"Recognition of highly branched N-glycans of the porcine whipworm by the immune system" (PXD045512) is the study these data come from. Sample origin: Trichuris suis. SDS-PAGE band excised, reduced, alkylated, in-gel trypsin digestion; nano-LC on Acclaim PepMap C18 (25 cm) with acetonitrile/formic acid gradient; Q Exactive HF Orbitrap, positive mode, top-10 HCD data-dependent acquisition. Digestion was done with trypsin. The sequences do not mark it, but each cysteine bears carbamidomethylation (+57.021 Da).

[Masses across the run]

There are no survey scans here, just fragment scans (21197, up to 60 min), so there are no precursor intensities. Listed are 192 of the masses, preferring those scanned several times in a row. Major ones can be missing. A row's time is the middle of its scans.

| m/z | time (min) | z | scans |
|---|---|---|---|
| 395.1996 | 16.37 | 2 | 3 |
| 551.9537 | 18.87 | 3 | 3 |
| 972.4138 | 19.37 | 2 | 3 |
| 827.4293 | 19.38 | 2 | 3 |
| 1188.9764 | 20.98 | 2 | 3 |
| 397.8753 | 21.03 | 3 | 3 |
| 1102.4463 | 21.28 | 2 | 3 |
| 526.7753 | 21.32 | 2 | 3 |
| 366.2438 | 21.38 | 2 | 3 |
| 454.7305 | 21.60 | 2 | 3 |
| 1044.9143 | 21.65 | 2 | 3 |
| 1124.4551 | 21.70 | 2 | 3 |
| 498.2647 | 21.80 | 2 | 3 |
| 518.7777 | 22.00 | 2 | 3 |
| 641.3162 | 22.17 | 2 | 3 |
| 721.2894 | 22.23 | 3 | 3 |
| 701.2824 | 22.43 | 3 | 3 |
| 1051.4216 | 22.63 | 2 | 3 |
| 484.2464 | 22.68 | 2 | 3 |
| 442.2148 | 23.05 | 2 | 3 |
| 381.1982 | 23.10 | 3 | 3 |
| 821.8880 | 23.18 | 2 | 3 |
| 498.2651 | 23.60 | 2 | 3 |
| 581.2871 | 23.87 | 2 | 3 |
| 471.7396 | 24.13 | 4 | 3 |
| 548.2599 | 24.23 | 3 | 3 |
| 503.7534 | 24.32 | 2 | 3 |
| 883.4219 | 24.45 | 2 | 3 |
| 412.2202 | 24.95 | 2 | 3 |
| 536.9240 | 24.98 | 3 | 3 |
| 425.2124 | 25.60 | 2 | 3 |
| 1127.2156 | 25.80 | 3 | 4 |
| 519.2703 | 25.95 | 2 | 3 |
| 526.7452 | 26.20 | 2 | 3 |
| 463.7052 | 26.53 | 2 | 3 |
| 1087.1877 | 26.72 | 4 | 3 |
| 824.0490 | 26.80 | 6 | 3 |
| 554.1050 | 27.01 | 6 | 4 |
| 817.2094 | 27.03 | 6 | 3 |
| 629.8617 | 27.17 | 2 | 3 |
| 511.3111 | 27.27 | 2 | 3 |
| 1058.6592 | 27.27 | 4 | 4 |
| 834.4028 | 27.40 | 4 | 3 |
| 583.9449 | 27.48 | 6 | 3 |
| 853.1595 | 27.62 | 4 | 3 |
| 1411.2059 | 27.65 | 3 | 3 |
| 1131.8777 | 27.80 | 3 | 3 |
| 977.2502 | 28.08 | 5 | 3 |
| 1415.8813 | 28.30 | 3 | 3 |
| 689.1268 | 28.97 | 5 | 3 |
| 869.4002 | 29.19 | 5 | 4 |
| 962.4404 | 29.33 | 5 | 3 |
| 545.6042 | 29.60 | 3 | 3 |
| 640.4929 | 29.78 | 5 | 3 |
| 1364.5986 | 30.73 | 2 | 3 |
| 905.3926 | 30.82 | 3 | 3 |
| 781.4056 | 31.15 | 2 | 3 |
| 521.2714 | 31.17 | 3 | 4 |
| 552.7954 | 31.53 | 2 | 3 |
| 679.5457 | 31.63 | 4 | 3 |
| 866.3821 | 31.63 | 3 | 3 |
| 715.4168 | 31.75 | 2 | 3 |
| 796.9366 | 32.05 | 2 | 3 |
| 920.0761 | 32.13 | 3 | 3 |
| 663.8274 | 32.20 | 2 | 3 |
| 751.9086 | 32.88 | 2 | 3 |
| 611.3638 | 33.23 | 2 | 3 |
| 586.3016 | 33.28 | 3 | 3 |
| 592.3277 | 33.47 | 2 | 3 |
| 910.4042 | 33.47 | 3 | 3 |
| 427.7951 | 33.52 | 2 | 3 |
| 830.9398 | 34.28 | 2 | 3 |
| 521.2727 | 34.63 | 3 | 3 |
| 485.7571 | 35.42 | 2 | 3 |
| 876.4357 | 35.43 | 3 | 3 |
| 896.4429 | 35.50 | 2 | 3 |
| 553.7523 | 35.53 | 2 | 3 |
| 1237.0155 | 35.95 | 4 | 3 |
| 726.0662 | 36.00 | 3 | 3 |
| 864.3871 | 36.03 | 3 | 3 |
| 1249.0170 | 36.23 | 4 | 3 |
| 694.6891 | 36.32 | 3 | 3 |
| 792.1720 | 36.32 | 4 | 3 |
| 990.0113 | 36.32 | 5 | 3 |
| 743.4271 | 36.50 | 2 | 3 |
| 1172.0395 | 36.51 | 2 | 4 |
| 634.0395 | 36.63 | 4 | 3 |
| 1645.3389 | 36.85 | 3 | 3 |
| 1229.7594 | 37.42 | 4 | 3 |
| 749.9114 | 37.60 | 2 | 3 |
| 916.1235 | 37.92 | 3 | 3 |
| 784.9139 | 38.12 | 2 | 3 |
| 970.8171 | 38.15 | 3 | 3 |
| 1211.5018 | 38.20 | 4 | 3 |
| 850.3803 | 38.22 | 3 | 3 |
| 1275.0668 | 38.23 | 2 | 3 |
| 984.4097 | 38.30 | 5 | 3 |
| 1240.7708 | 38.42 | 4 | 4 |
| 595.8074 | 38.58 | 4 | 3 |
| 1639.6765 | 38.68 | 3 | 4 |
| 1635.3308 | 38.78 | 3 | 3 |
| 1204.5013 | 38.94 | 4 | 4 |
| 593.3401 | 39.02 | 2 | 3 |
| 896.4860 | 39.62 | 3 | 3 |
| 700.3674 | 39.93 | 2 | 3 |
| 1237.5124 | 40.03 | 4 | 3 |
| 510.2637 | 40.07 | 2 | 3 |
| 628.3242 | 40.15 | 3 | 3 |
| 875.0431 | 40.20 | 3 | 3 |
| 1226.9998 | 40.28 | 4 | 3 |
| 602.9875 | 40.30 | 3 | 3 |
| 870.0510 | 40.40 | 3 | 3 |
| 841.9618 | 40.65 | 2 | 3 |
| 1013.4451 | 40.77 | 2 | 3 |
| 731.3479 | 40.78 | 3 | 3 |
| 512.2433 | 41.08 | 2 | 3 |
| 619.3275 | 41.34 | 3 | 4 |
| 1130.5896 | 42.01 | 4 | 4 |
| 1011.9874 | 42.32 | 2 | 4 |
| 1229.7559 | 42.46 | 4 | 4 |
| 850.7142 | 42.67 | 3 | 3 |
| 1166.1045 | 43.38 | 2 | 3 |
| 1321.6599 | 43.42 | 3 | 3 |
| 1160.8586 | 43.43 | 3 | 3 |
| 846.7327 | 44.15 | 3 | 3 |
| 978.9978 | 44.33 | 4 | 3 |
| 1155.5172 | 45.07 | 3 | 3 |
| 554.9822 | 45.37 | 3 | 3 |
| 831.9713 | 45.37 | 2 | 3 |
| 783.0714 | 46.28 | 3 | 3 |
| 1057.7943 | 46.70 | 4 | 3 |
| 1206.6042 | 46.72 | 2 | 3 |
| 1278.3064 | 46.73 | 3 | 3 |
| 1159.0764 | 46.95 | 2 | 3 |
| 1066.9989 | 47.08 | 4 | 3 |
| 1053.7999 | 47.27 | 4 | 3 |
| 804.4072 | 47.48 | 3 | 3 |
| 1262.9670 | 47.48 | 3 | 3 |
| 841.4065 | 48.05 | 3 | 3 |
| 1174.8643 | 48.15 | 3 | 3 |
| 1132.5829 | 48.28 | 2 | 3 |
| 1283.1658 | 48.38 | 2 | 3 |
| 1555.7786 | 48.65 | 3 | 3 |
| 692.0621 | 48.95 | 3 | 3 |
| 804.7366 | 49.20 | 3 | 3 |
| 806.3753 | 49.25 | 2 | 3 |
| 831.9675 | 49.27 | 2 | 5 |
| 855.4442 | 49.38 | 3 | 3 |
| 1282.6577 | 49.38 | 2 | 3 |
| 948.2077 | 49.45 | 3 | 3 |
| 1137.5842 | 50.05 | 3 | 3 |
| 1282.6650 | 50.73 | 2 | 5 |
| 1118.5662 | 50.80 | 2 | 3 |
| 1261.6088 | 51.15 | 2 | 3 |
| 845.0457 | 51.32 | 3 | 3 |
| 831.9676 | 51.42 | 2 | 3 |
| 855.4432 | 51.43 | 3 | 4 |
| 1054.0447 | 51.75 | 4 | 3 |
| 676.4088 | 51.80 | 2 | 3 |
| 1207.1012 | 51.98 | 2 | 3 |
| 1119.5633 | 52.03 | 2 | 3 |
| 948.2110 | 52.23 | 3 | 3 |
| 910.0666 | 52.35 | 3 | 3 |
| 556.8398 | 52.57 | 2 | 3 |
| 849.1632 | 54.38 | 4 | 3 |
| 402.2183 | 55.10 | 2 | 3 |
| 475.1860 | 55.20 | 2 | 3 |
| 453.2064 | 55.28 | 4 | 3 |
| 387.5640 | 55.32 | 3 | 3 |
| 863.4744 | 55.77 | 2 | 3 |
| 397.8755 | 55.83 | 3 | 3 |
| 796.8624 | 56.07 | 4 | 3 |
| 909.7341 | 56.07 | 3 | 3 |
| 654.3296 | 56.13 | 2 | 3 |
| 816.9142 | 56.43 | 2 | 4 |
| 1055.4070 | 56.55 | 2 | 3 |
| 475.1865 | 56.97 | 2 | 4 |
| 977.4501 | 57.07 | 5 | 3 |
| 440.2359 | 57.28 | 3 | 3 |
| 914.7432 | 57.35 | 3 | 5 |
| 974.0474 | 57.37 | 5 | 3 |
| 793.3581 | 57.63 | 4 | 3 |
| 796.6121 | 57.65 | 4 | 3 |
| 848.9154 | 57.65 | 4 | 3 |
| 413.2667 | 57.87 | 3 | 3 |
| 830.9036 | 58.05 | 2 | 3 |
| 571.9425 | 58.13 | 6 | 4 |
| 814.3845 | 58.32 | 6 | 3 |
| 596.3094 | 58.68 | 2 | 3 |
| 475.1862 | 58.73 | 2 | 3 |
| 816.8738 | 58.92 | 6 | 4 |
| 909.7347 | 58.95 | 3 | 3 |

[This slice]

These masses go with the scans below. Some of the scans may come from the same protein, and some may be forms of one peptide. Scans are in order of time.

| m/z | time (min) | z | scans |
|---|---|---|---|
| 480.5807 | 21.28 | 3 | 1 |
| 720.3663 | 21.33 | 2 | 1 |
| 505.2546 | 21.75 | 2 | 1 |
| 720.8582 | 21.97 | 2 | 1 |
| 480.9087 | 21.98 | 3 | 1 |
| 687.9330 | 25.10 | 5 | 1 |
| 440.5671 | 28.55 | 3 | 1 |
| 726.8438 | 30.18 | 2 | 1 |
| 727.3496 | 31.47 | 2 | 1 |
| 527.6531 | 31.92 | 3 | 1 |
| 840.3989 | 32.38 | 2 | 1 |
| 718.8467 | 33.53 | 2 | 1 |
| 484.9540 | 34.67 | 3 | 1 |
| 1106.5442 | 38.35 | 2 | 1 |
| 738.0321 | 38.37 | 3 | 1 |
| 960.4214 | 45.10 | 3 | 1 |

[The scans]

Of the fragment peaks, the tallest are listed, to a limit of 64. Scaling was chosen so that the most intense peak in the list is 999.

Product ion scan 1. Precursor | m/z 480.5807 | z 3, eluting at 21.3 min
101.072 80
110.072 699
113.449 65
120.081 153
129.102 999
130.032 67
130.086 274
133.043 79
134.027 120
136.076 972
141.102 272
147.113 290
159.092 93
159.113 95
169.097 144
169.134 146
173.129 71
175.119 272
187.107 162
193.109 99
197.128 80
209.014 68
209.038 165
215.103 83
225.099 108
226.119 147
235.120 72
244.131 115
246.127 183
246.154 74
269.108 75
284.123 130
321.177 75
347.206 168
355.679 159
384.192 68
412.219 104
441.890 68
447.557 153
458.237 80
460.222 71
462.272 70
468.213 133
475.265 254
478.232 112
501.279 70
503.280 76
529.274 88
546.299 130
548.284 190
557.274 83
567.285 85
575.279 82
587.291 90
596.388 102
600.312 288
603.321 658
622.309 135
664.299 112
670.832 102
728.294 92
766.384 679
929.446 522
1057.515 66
Peptide call: VPADKYYGAQTAR (very high)
Protein: fumarate hydratase (M514_11547, A0A085N670)
Peak identities: [(136.076, "imm. Y"), (766.384, "y7"), (603.321, "y6"), (929.446, "y8"), (175.119, "y1"), (475.265, "y4"), (347.206, "y3"), (447.557, "y12^3"), (169.134, "a2"), (622.309, "y11^2"), (546.299, "y5"), (284.123, "internal PAD"), (478.232, "internal ADKY"), (412.219, "internal PADK"), (670.832, "y12^2"), (529.274, "y9^2"), (575.279, "internal PADKY"), (197.128, "b2"), (101.072, "imm. Q"), (458.237, "y4-17"), (246.154, "y2")]

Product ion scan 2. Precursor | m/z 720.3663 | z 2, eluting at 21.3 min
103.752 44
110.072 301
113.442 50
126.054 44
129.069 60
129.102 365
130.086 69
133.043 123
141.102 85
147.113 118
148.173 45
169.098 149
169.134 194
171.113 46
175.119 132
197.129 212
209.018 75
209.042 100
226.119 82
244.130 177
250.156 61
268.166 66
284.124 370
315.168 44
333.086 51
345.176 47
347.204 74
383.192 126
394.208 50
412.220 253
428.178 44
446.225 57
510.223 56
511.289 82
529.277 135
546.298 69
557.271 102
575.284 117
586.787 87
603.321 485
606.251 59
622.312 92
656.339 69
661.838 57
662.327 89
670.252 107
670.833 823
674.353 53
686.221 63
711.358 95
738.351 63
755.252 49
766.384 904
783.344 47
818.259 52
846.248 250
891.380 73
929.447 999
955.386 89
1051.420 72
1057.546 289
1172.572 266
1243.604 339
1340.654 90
The same neutral mass as scan 1, in a different charge state and at about the same time. The peaks in common include that scan's y3, y5, y6, y7, y8, y9^2, y11^2 and y12^2.
Peptide call: VPADKYYGAQTAR (very high)
Protein: fumarate hydratase (M514_11547, A0A085N670)
Peak identities: [(929.447, "y8"), (766.384, "y7"), (670.833, "y12^2"), (603.321, "y6"), (284.124, "internal PAD"), (1243.604, "y11"), (1057.546, "y9"), (1172.572, "y10"), (412.220, "internal PADK"), (197.129, "b2"), (169.134, "a2"), (244.130, "internal DK"), (169.098, "internal PA"), (529.277, "y9^2"), (175.119, "y1"), (383.192, "b4"), (575.284, "internal PADKY"), (711.358, "parent-18^2"), (622.312, "y11^2"), (1340.654, "y12"), (662.327, "y12-17^2"), (586.787, "y10^2"), (141.102, "internal PA-28"), (511.289, "b5"), (347.204, "y3"), (656.339, "b6-18"), (546.298, "y5"), (268.166, "b3"), (738.351, "internal PADKYY"), (250.156, "b3-18"), (674.353, "b6"), (315.168, "internal ADK")]

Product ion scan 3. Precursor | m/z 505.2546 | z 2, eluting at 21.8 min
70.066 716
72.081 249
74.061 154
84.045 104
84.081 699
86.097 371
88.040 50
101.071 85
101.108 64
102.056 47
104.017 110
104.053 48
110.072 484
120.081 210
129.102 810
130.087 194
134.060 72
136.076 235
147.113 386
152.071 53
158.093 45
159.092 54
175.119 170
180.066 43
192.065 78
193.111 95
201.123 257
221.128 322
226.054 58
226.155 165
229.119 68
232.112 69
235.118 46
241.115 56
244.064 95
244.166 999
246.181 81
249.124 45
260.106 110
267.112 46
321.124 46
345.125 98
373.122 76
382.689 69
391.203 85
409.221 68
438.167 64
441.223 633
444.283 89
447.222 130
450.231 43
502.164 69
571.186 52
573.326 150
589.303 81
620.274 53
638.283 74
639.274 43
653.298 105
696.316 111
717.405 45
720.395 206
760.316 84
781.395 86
Peptide call: DIKEVM(+15.99)MK (very low); alternatively DIKEVMM(+15.99)K (very low)
Localization is not certain.
Protein: Major sperm protein (M513_10779, A0A085MYI8), if the peptide is right
Peak identities under the best match: [(129.102, "y1-18"), (84.081, "imm. K-17"), (147.113, "y1"), (86.097, "imm. L/I"), (201.123, "a2"), (72.081, "imm. V"), (130.087, "y1-17"), (653.298, "y5"), (84.045, "imm. E-18"), (781.395, "y6"), (391.203, "y6^2"), (589.303, "y5-64"), (382.689, "y6-17^2"), (229.119, "b2"), (101.108, "imm. K"), (88.040, "a1"), (104.053, "imm. M"), (102.056, "imm. E"), (235.118, "b4-17^2")]

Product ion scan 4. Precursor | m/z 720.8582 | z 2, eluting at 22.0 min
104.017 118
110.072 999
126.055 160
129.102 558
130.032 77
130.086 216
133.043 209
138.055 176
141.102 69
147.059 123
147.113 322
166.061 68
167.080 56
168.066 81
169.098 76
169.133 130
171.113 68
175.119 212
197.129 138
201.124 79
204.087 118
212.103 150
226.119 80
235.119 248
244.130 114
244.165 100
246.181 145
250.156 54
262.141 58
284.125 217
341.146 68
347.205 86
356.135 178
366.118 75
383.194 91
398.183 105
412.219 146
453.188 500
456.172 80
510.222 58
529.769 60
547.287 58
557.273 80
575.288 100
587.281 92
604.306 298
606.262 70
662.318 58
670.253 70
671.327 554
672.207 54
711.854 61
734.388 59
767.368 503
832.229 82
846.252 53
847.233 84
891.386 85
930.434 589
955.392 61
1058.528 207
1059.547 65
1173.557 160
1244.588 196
Compared with scan 1, the neutral mass is about 0.98 Da heavier. Recurring here: scan 1's b2, y1 and y3. Moved by the same mass, divided by the ion's charge: scan 1's y5 to 547.287, y6 to 604.306, y7 to 767.368, y8 to 930.434, y9^2 to 529.769.
Peptide call: VPADKYYGAQ(+0.98)TAR (high)
Protein: fumarate hydratase (M514_11547, A0A085N670)
Peak identities: [(930.434, "y8"), (671.327, "y12^2"), (767.368, "y7"), (604.306, "y6"), (284.125, "internal PAD"), (175.119, "y1"), (1058.528, "y9"), (1244.588, "y11"), (1173.557, "y10"), (412.219, "internal PADK"), (197.129, "b2"), (169.133, "a2"), (575.288, "internal PADKY"), (587.281, "y10^2"), (383.194, "b4"), (347.205, "y3"), (711.854, "parent-18^2"), (529.769, "y9^2"), (662.318, "y12-18^2"), (547.287, "y5"), (250.156, "b3-18")]

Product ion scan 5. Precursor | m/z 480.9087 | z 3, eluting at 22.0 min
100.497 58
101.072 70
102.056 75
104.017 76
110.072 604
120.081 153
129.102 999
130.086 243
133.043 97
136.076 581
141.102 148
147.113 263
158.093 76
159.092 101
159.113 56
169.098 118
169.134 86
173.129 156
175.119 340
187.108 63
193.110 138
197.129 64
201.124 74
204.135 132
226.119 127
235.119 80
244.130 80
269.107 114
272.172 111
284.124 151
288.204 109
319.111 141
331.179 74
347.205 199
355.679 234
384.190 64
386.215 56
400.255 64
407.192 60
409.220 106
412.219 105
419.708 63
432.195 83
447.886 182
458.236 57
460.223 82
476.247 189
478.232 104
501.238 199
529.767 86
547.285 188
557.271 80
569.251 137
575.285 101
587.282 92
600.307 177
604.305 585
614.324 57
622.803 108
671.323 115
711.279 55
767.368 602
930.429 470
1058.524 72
Same neutral mass as scan 4, at another charge and at about the same time. Shared peaks include that scan's y5, y6, y7, y8, y9, y9^2, y10^2 and y12^2.
Peptide call: VPADKYYGAQ(+0.98)TAR (very high)
Protein: fumarate hydratase (M514_11547, A0A085N670)
Peak identities: [(767.368, "y7"), (604.305, "y6"), (136.076, "imm. Y"), (930.429, "y8"), (175.119, "y1"), (347.205, "y3"), (476.247, "y4"), (547.285, "y5"), (447.886, "y12^3"), (284.124, "internal PAD"), (671.323, "y12^2"), (622.803, "y11^2"), (412.219, "internal PADK"), (478.232, "internal ADKY"), (575.285, "internal PADKY"), (587.282, "y10^2"), (529.767, "y9^2"), (169.134, "a2"), (158.093, "y1-17"), (1058.524, "y9"), (197.129, "b2"), (384.190, "y7^2"), (407.192, "internal DKY"), (458.236, "y4-18")]

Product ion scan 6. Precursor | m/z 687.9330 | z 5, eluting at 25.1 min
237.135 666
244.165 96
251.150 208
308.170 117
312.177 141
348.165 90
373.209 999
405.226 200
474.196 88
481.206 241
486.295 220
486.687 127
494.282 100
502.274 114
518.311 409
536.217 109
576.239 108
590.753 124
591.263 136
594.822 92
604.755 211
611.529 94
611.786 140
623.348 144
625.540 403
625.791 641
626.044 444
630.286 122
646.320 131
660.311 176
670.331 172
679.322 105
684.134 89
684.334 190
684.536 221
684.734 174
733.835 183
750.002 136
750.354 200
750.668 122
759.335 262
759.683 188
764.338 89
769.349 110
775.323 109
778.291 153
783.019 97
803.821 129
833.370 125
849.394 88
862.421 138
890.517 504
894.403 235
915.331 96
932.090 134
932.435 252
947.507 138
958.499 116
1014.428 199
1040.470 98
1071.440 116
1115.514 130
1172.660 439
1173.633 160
Peptide call: no peptide assigned

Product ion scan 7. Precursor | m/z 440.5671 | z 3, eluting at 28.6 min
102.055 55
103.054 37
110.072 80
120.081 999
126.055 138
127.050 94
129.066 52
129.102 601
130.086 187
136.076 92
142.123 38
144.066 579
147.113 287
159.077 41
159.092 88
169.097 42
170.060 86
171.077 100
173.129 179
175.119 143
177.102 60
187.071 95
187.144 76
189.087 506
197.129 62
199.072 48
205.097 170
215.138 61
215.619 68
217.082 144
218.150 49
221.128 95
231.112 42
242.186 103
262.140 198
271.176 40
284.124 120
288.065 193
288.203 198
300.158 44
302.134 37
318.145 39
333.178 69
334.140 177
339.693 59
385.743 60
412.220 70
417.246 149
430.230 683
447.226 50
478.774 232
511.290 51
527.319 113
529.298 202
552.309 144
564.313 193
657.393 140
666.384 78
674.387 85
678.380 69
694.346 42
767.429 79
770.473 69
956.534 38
Peptide call: DTFGELKVPADK (very high)
Protein: fumarate hydratase (M514_11547, A0A085N670)
Peak identities: [(120.081, "imm. F"), (430.230, "y4"), (129.102, "y1-18"), (189.087, "a2"), (147.113, "y1"), (478.774, "y9^2"), (529.298, "y5"), (262.140, "y2"), (130.086, "y1-17"), (334.140, "internal FGE"), (205.097, "internal FG"), (217.082, "b2"), (552.309, "y10^2"), (657.393, "y6"), (284.124, "internal PAD"), (242.186, "internal LK"), (187.071, "internal GE"), (412.220, "y4-18"), (770.473, "y7"), (333.178, "y3"), (215.619, "y4^2"), (197.129, "internal VP"), (177.102, "internal FG-28"), (385.743, "y7^2"), (102.055, "imm. E"), (511.290, "y5-18"), (447.226, "internal FGEL"), (199.072, "b2-18"), (300.158, "internal GEL"), (169.097, "internal PA"), (159.077, "internal GE-28"), (956.534, "y9")]

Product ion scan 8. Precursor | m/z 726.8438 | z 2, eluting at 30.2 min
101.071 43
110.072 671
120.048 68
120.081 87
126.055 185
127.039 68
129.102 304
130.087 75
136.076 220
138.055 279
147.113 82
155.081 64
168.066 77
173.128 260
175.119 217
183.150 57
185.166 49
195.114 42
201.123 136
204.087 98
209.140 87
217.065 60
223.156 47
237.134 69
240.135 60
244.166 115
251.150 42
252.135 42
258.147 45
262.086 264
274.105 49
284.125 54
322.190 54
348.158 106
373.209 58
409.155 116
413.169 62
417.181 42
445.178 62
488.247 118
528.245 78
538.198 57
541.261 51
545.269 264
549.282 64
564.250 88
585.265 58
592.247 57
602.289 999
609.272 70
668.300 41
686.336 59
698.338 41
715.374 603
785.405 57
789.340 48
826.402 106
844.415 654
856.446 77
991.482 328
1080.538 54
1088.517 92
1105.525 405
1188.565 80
Peptide call: SLM(+15.99)NFEIGGPSER (very high)
Protein: fumarate hydratase (M514_11547, A0A085N670)
Peak identities: [(602.289, "y6"), (844.415, "y8"), (715.374, "y7"), (1105.525, "y10"), (991.482, "y9"), (262.086, "internal M(+15.99)N"), (545.269, "y5"), (173.128, "a2"), (175.119, "y1"), (201.123, "b2"), (488.247, "y4"), (409.155, "internal M(+15.99)NF"), (348.158, "b3"), (826.402, "y8-18"), (120.081, "imm. F"), (1188.565, "y11-64"), (528.245, "y5-17"), (609.272, "b5"), (155.081, "internal GP"), (445.178, "b4-17"), (585.265, "y6-17"), (538.198, "internal M(+15.99)NFE"), (592.247, "b5-17")]

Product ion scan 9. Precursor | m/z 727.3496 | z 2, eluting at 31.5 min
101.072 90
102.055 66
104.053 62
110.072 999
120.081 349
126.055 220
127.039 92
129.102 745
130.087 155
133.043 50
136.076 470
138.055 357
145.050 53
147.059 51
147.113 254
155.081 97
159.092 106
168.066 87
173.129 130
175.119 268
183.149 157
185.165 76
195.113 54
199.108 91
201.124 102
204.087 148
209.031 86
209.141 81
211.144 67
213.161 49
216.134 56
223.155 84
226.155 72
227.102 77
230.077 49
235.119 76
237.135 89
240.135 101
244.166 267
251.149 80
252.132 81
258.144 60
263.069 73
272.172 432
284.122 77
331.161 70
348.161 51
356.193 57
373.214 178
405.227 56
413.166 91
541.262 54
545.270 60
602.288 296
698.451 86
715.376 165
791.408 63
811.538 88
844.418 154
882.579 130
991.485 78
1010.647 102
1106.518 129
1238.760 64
Peptide call: SLM(+15.99)N(+0.98)FEIGGPSER (low); alternatively SLM(+15.99)NFEIGGPSER picked at isotope +1 (low)
A deamidated peptide is hard to tell from a heavier isotope of the unmodified one.
Protein: fumarate hydratase (M514_11547, A0A085N670)
Peak identities under the best match: [(120.081, "imm. F"), (602.288, "y6"), (175.119, "y1"), (715.376, "y7"), (844.418, "y8"), (173.129, "a2"), (1106.518, "y10"), (201.124, "b2"), (991.485, "y9"), (102.055, "imm. E"), (104.053, "imm. M"), (545.270, "y5"), (348.161, "b3")]

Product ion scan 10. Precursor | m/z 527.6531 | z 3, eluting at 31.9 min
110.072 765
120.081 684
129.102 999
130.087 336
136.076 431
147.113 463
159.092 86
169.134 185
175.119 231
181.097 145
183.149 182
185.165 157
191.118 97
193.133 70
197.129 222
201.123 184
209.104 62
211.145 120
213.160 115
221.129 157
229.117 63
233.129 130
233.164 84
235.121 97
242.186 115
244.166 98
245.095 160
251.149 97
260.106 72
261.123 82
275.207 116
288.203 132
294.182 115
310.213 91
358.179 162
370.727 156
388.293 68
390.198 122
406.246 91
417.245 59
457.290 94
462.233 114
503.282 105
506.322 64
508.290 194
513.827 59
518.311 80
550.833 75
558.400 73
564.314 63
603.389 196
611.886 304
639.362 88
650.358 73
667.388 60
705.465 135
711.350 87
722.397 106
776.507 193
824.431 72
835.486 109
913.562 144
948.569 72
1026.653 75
Peptide call: M(+15.99)PLPVIHAFGILKK picked at isotope +1 (high); alternatively MP(+15.99)LPVIHAFGILKK picked at isotope +1 (very low)
Localization is not certain.
Protein: fumarate hydratase (M514_11547, A0A085N670)
Peak identities under the best match: [(129.102, "y1-18"), (110.072, "imm. H"), (120.081, "imm. F"), (147.113, "y1"), (130.087, "y1-17"), (611.886, "y11^2"), (603.389, "b6-64"), (776.507, "y7"), (358.179, "b3"), (245.095, "b2"), (181.097, "b2-64"), (913.562, "y8"), (705.465, "y6"), (275.207, "y2"), (294.182, "b3-64"), (457.290, "y8^2"), (310.213, "internal LPV"), (518.311, "internal PVIHA"), (1026.653, "y9"), (558.400, "y5"), (388.293, "y3"), (667.388, "b6"), (513.827, "y9^2")]

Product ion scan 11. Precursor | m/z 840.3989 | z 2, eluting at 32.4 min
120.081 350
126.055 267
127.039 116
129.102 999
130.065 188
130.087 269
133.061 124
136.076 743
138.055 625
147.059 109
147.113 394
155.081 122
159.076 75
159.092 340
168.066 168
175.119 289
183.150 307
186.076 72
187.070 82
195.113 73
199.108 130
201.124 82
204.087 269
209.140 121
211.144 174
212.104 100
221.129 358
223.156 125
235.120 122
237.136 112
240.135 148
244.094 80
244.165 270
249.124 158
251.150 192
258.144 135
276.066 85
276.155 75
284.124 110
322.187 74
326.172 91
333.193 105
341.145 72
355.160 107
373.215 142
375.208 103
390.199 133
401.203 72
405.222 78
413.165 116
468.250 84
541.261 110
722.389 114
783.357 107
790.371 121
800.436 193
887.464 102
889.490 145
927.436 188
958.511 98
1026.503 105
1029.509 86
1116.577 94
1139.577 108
Peptide call: TFADESAASPQEIWK (very high)
Protein: Major sperm protein (M513_10779, A0A085MYI8)
Peak identities: [(129.102, "y1-18"), (147.113, "y1"), (221.129, "a2"), (120.081, "imm. F"), (159.092, "imm. W"), (130.087, "y1-17"), (800.436, "y6"), (249.124, "b2"), (355.160, "internal PQE"), (333.193, "y2"), (887.464, "y7"), (958.511, "y8"), (1116.577, "y10"), (468.250, "internal PQEI")]

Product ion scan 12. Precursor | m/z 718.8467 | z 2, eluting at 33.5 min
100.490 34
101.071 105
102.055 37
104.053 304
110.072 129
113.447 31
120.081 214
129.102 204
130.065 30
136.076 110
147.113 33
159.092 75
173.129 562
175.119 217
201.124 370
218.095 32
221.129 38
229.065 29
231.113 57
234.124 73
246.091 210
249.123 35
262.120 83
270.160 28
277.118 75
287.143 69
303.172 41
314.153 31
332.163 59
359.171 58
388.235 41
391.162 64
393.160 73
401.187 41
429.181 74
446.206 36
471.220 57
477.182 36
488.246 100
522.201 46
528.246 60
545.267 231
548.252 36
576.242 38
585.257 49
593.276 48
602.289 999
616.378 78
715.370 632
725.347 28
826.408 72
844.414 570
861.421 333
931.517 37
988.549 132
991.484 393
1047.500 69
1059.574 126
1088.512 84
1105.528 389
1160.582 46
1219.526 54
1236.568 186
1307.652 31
Relative to scan 8, the neutral mass is about 15.99 Da lighter. Recurring here: scan 8's y1, y4, y5, y6, y7, y8, y9 and y10. Shifted by that mass: that scan's b3 to 332.163, b5 to 593.276.
Peptide call: SLMNFEIGGPSER (very high)
Protein: fumarate hydratase (M514_11547, A0A085N670)
Peak identities: [(602.289, "y6"), (715.370, "y7"), (844.414, "y8"), (173.129, "a2"), (991.484, "y9"), (1105.528, "y10"), (201.124, "b2"), (104.053, "imm. M"), (545.267, "y5"), (175.119, "y1"), (120.081, "imm. F"), (246.091, "internal MN"), (1236.568, "y11"), (488.246, "y4"), (262.120, "internal NF"), (277.118, "internal FE"), (429.181, "b4-17"), (393.160, "internal MNF"), (234.124, "internal NF-28"), (826.408, "y8-18"), (391.162, "internal NFE"), (528.246, "y5-17"), (332.163, "b3"), (471.220, "y4-17"), (585.257, "y6-17"), (593.276, "b5"), (522.201, "internal MNFE"), (576.242, "b5-17"), (102.055, "imm. E"), (446.206, "b4"), (249.123, "internal FE-28"), (218.095, "internal MN-28"), (314.153, "b3-18")]

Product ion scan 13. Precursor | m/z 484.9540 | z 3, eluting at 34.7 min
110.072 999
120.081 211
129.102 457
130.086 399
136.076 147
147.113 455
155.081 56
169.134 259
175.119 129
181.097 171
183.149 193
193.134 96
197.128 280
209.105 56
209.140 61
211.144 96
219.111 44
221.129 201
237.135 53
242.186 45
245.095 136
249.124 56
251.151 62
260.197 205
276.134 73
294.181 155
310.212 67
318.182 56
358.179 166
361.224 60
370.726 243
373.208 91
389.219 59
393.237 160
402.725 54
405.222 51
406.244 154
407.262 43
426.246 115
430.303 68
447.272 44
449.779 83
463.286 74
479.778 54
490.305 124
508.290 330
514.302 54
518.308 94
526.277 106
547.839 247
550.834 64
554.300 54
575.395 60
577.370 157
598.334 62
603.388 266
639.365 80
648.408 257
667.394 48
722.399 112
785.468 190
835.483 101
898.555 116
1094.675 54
Peptide call: M(+15.99)PLPVIHAFGILK picked at isotope +1 (high)
Protein: fumarate hydratase (M514_11547, A0A085N670)
Peak identities: [(110.072, "imm. H"), (129.102, "y1-18"), (147.113, "y1"), (130.086, "y1-17"), (197.128, "internal PV"), (603.388, "b6-64"), (169.134, "internal PV-28"), (648.408, "y6"), (547.839, "y10^2"), (120.081, "imm. F"), (260.197, "y2"), (183.149, "internal PL-28"), (785.468, "y7"), (181.097, "b2-64"), (358.179, "b3"), (393.237, "y7^2"), (577.370, "y5"), (294.181, "b3-64"), (245.095, "b2"), (490.305, "b5-64"), (898.555, "y8"), (211.144, "internal PL"), (518.308, "internal PVIHA"), (449.779, "y8^2"), (463.286, "parent-64^3"), (276.134, "internal AFG"), (430.303, "y4"), (310.212, "internal LPV"), (251.151, "internal IH"), (389.219, "internal AFGI"), (318.182, "internal FGI"), (209.105, "internal HA"), (554.300, "b5"), (402.725, "b7^2"), (1094.675, "y10"), (242.186, "y2-18"), (219.111, "internal AF"), (447.272, "internal PVIH")]

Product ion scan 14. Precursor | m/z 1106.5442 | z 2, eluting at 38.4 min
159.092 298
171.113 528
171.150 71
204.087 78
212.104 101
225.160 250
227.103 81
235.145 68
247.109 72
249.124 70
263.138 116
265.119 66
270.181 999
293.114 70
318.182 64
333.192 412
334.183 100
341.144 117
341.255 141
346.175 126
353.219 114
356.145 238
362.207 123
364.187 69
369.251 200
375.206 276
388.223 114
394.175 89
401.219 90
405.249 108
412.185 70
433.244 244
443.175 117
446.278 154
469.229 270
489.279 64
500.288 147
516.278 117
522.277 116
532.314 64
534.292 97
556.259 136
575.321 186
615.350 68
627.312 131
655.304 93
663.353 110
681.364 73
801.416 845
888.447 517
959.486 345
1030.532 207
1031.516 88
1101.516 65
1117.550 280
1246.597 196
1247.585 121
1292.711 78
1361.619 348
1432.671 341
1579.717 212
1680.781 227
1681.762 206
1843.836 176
Peptide call: VAVVYTFADESAASPQ(+0.98)EIWK (very high)
Protein: Major sperm protein (M513_10779, A0A085MYI8)
Peak identities: [(270.181, "b3"), (801.416, "y6"), (171.113, "b2"), (888.447, "y7"), (333.192, "y2"), (1361.619, "y12"), (959.486, "y8"), (1432.671, "y13"), (159.092, "imm. W"), (1117.550, "y10"), (469.229, "internal PQ(+0.98)EI"), (433.244, "internal AVVY"), (356.145, "internal PQ(+0.98)E"), (1680.781, "y15"), (1579.717, "y14"), (1030.532, "y9"), (369.251, "b4"), (1246.597, "y11"), (575.321, "y4"), (1843.836, "y16"), (446.278, "y3"), (341.255, "a4"), (346.175, "internal VYT-18"), (362.207, "internal VVY"), (443.175, "internal SPQ(+0.98)E"), (263.138, "internal VY"), (394.175, "internal YTF-18"), (227.103, "internal PQ(+0.98)"), (247.109, "internal YT-18"), (412.185, "internal YTF"), (249.124, "internal TF"), (364.187, "internal VYT"), (235.145, "internal VY-28"), (615.350, "b6-18"), (265.119, "internal YT"), (532.314, "b5")]

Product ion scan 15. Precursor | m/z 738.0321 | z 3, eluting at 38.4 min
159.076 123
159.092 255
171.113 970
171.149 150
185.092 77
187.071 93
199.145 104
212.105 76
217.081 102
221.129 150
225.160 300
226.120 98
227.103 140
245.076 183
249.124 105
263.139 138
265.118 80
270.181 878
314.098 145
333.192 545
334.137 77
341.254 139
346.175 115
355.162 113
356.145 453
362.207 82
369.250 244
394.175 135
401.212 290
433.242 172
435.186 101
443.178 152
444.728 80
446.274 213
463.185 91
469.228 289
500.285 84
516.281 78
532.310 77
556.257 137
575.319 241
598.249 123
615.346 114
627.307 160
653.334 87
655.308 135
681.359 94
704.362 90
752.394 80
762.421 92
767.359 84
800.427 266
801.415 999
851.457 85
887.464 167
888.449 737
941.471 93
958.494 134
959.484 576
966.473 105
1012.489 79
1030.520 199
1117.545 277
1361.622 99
Same neutral mass as scan 14, at another charge and at about the same time. The peaks in common include that scan's y3, y4, y6, y7, y8, y9, y10 and y12.
Peptide call: VAVVYTFADESAASPQ(+0.98)EIWK (very high)
Protein: Major sperm protein (M513_10779, A0A085MYI8)
Peak identities: [(801.415, "y6"), (171.113, "b2"), (270.181, "b3"), (888.449, "y7"), (959.484, "y8"), (333.192, "y2"), (356.145, "internal PQ(+0.98)E"), (401.212, "y6^2"), (469.228, "internal PQ(+0.98)EI"), (1117.545, "y10"), (159.092, "imm. W"), (369.250, "b4"), (575.319, "y4"), (446.274, "y3"), (1030.520, "y9"), (245.076, "internal DE"), (433.242, "internal AVVY"), (443.178, "internal SPQ(+0.98)E"), (171.149, "internal VV-28"), (221.129, "internal TF-28"), (227.103, "internal PQ(+0.98)"), (341.254, "a4"), (263.139, "internal VY"), (655.308, "internal PQ(+0.98)EIW"), (159.076, "internal SA"), (615.346, "b6-18"), (249.124, "internal TF"), (199.145, "internal VV"), (217.081, "internal ES"), (435.186, "internal TFAD"), (1361.622, "y12"), (941.471, "y8-18"), (187.071, "internal AD"), (762.421, "b7-18"), (463.185, "internal FADE"), (704.362, "y5"), (362.207, "internal VVY"), (444.728, "y7^2"), (265.118, "internal YT"), (1012.489, "y18-18^2"), (185.092, "internal SP"), (532.310, "b5")]

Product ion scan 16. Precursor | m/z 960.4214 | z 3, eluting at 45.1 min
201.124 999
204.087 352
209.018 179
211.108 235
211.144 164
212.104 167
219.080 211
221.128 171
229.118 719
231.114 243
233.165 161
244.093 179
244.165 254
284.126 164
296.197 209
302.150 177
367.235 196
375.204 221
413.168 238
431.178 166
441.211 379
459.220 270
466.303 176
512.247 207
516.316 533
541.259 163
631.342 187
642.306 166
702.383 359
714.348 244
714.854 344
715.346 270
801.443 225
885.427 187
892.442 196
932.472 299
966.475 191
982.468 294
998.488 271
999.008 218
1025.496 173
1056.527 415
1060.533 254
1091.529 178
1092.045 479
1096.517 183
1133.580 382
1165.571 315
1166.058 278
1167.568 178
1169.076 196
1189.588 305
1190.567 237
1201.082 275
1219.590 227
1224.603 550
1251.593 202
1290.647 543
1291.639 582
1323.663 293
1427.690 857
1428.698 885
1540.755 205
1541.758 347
Peptide call: no peptide assigned

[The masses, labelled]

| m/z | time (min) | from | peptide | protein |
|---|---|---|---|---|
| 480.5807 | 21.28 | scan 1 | VPADKYYGAQTAR | fumarate hydratase (A0A085N670) |
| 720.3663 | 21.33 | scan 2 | VPADKYYGAQTAR | fumarate hydratase (A0A085N670) |
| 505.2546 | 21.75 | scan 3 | DIKEVM(+15.99)MK (only a guess) | Major sperm protein (A0A085MYI8), if the peptide is right |
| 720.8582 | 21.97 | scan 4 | VPADKYYGAQ(+0.98)TAR | fumarate hydratase (A0A085N670) |
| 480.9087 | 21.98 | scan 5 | VPADKYYGAQ(+0.98)TAR | fumarate hydratase (A0A085N670) |
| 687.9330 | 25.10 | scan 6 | no label | - |
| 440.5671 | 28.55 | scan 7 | DTFGELKVPADK | fumarate hydratase (A0A085N670) |
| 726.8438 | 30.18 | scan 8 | SLM(+15.99)NFEIGGPSER | fumarate hydratase (A0A085N670) |
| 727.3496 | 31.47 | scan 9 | SLM(+15.99)N(+0.98)FEIGGPSER (uncertain) | fumarate hydratase (A0A085N670) |
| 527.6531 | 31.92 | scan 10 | M(+15.99)PLPVIHAFGILKK picked at isotope +1 (site uncertain) | fumarate hydratase (A0A085N670) |
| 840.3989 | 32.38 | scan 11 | TFADESAASPQEIWK | Major sperm protein (A0A085MYI8) |
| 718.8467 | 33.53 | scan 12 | SLMNFEIGGPSER | fumarate hydratase (A0A085N670) |
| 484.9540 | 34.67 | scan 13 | M(+15.99)PLPVIHAFGILK picked at isotope +1 | fumarate hydratase (A0A085N670) |
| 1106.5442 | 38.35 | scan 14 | VAVVYTFADESAASPQ(+0.98)EIWK | Major sperm protein (A0A085MYI8) |
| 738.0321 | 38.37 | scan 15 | VAVVYTFADESAASPQ(+0.98)EIWK | Major sperm protein (A0A085MYI8) |
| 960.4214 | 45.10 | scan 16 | no label | - |

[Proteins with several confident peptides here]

- Scans 1, 2, 4, 5, 7, 8, 9, 10, 12 and 13: 5 peptides of fumarate hydratase (M514_11547, A0A085N670). These scans cover residues 996-1042 of its 1459 residues.
- Scans 11, 14 and 15: 2 peptides of Major sperm protein (M513_10779, A0A085MYI8). These scans cover residues 86-105 of its 251 residues. Scan 3 may belong here too.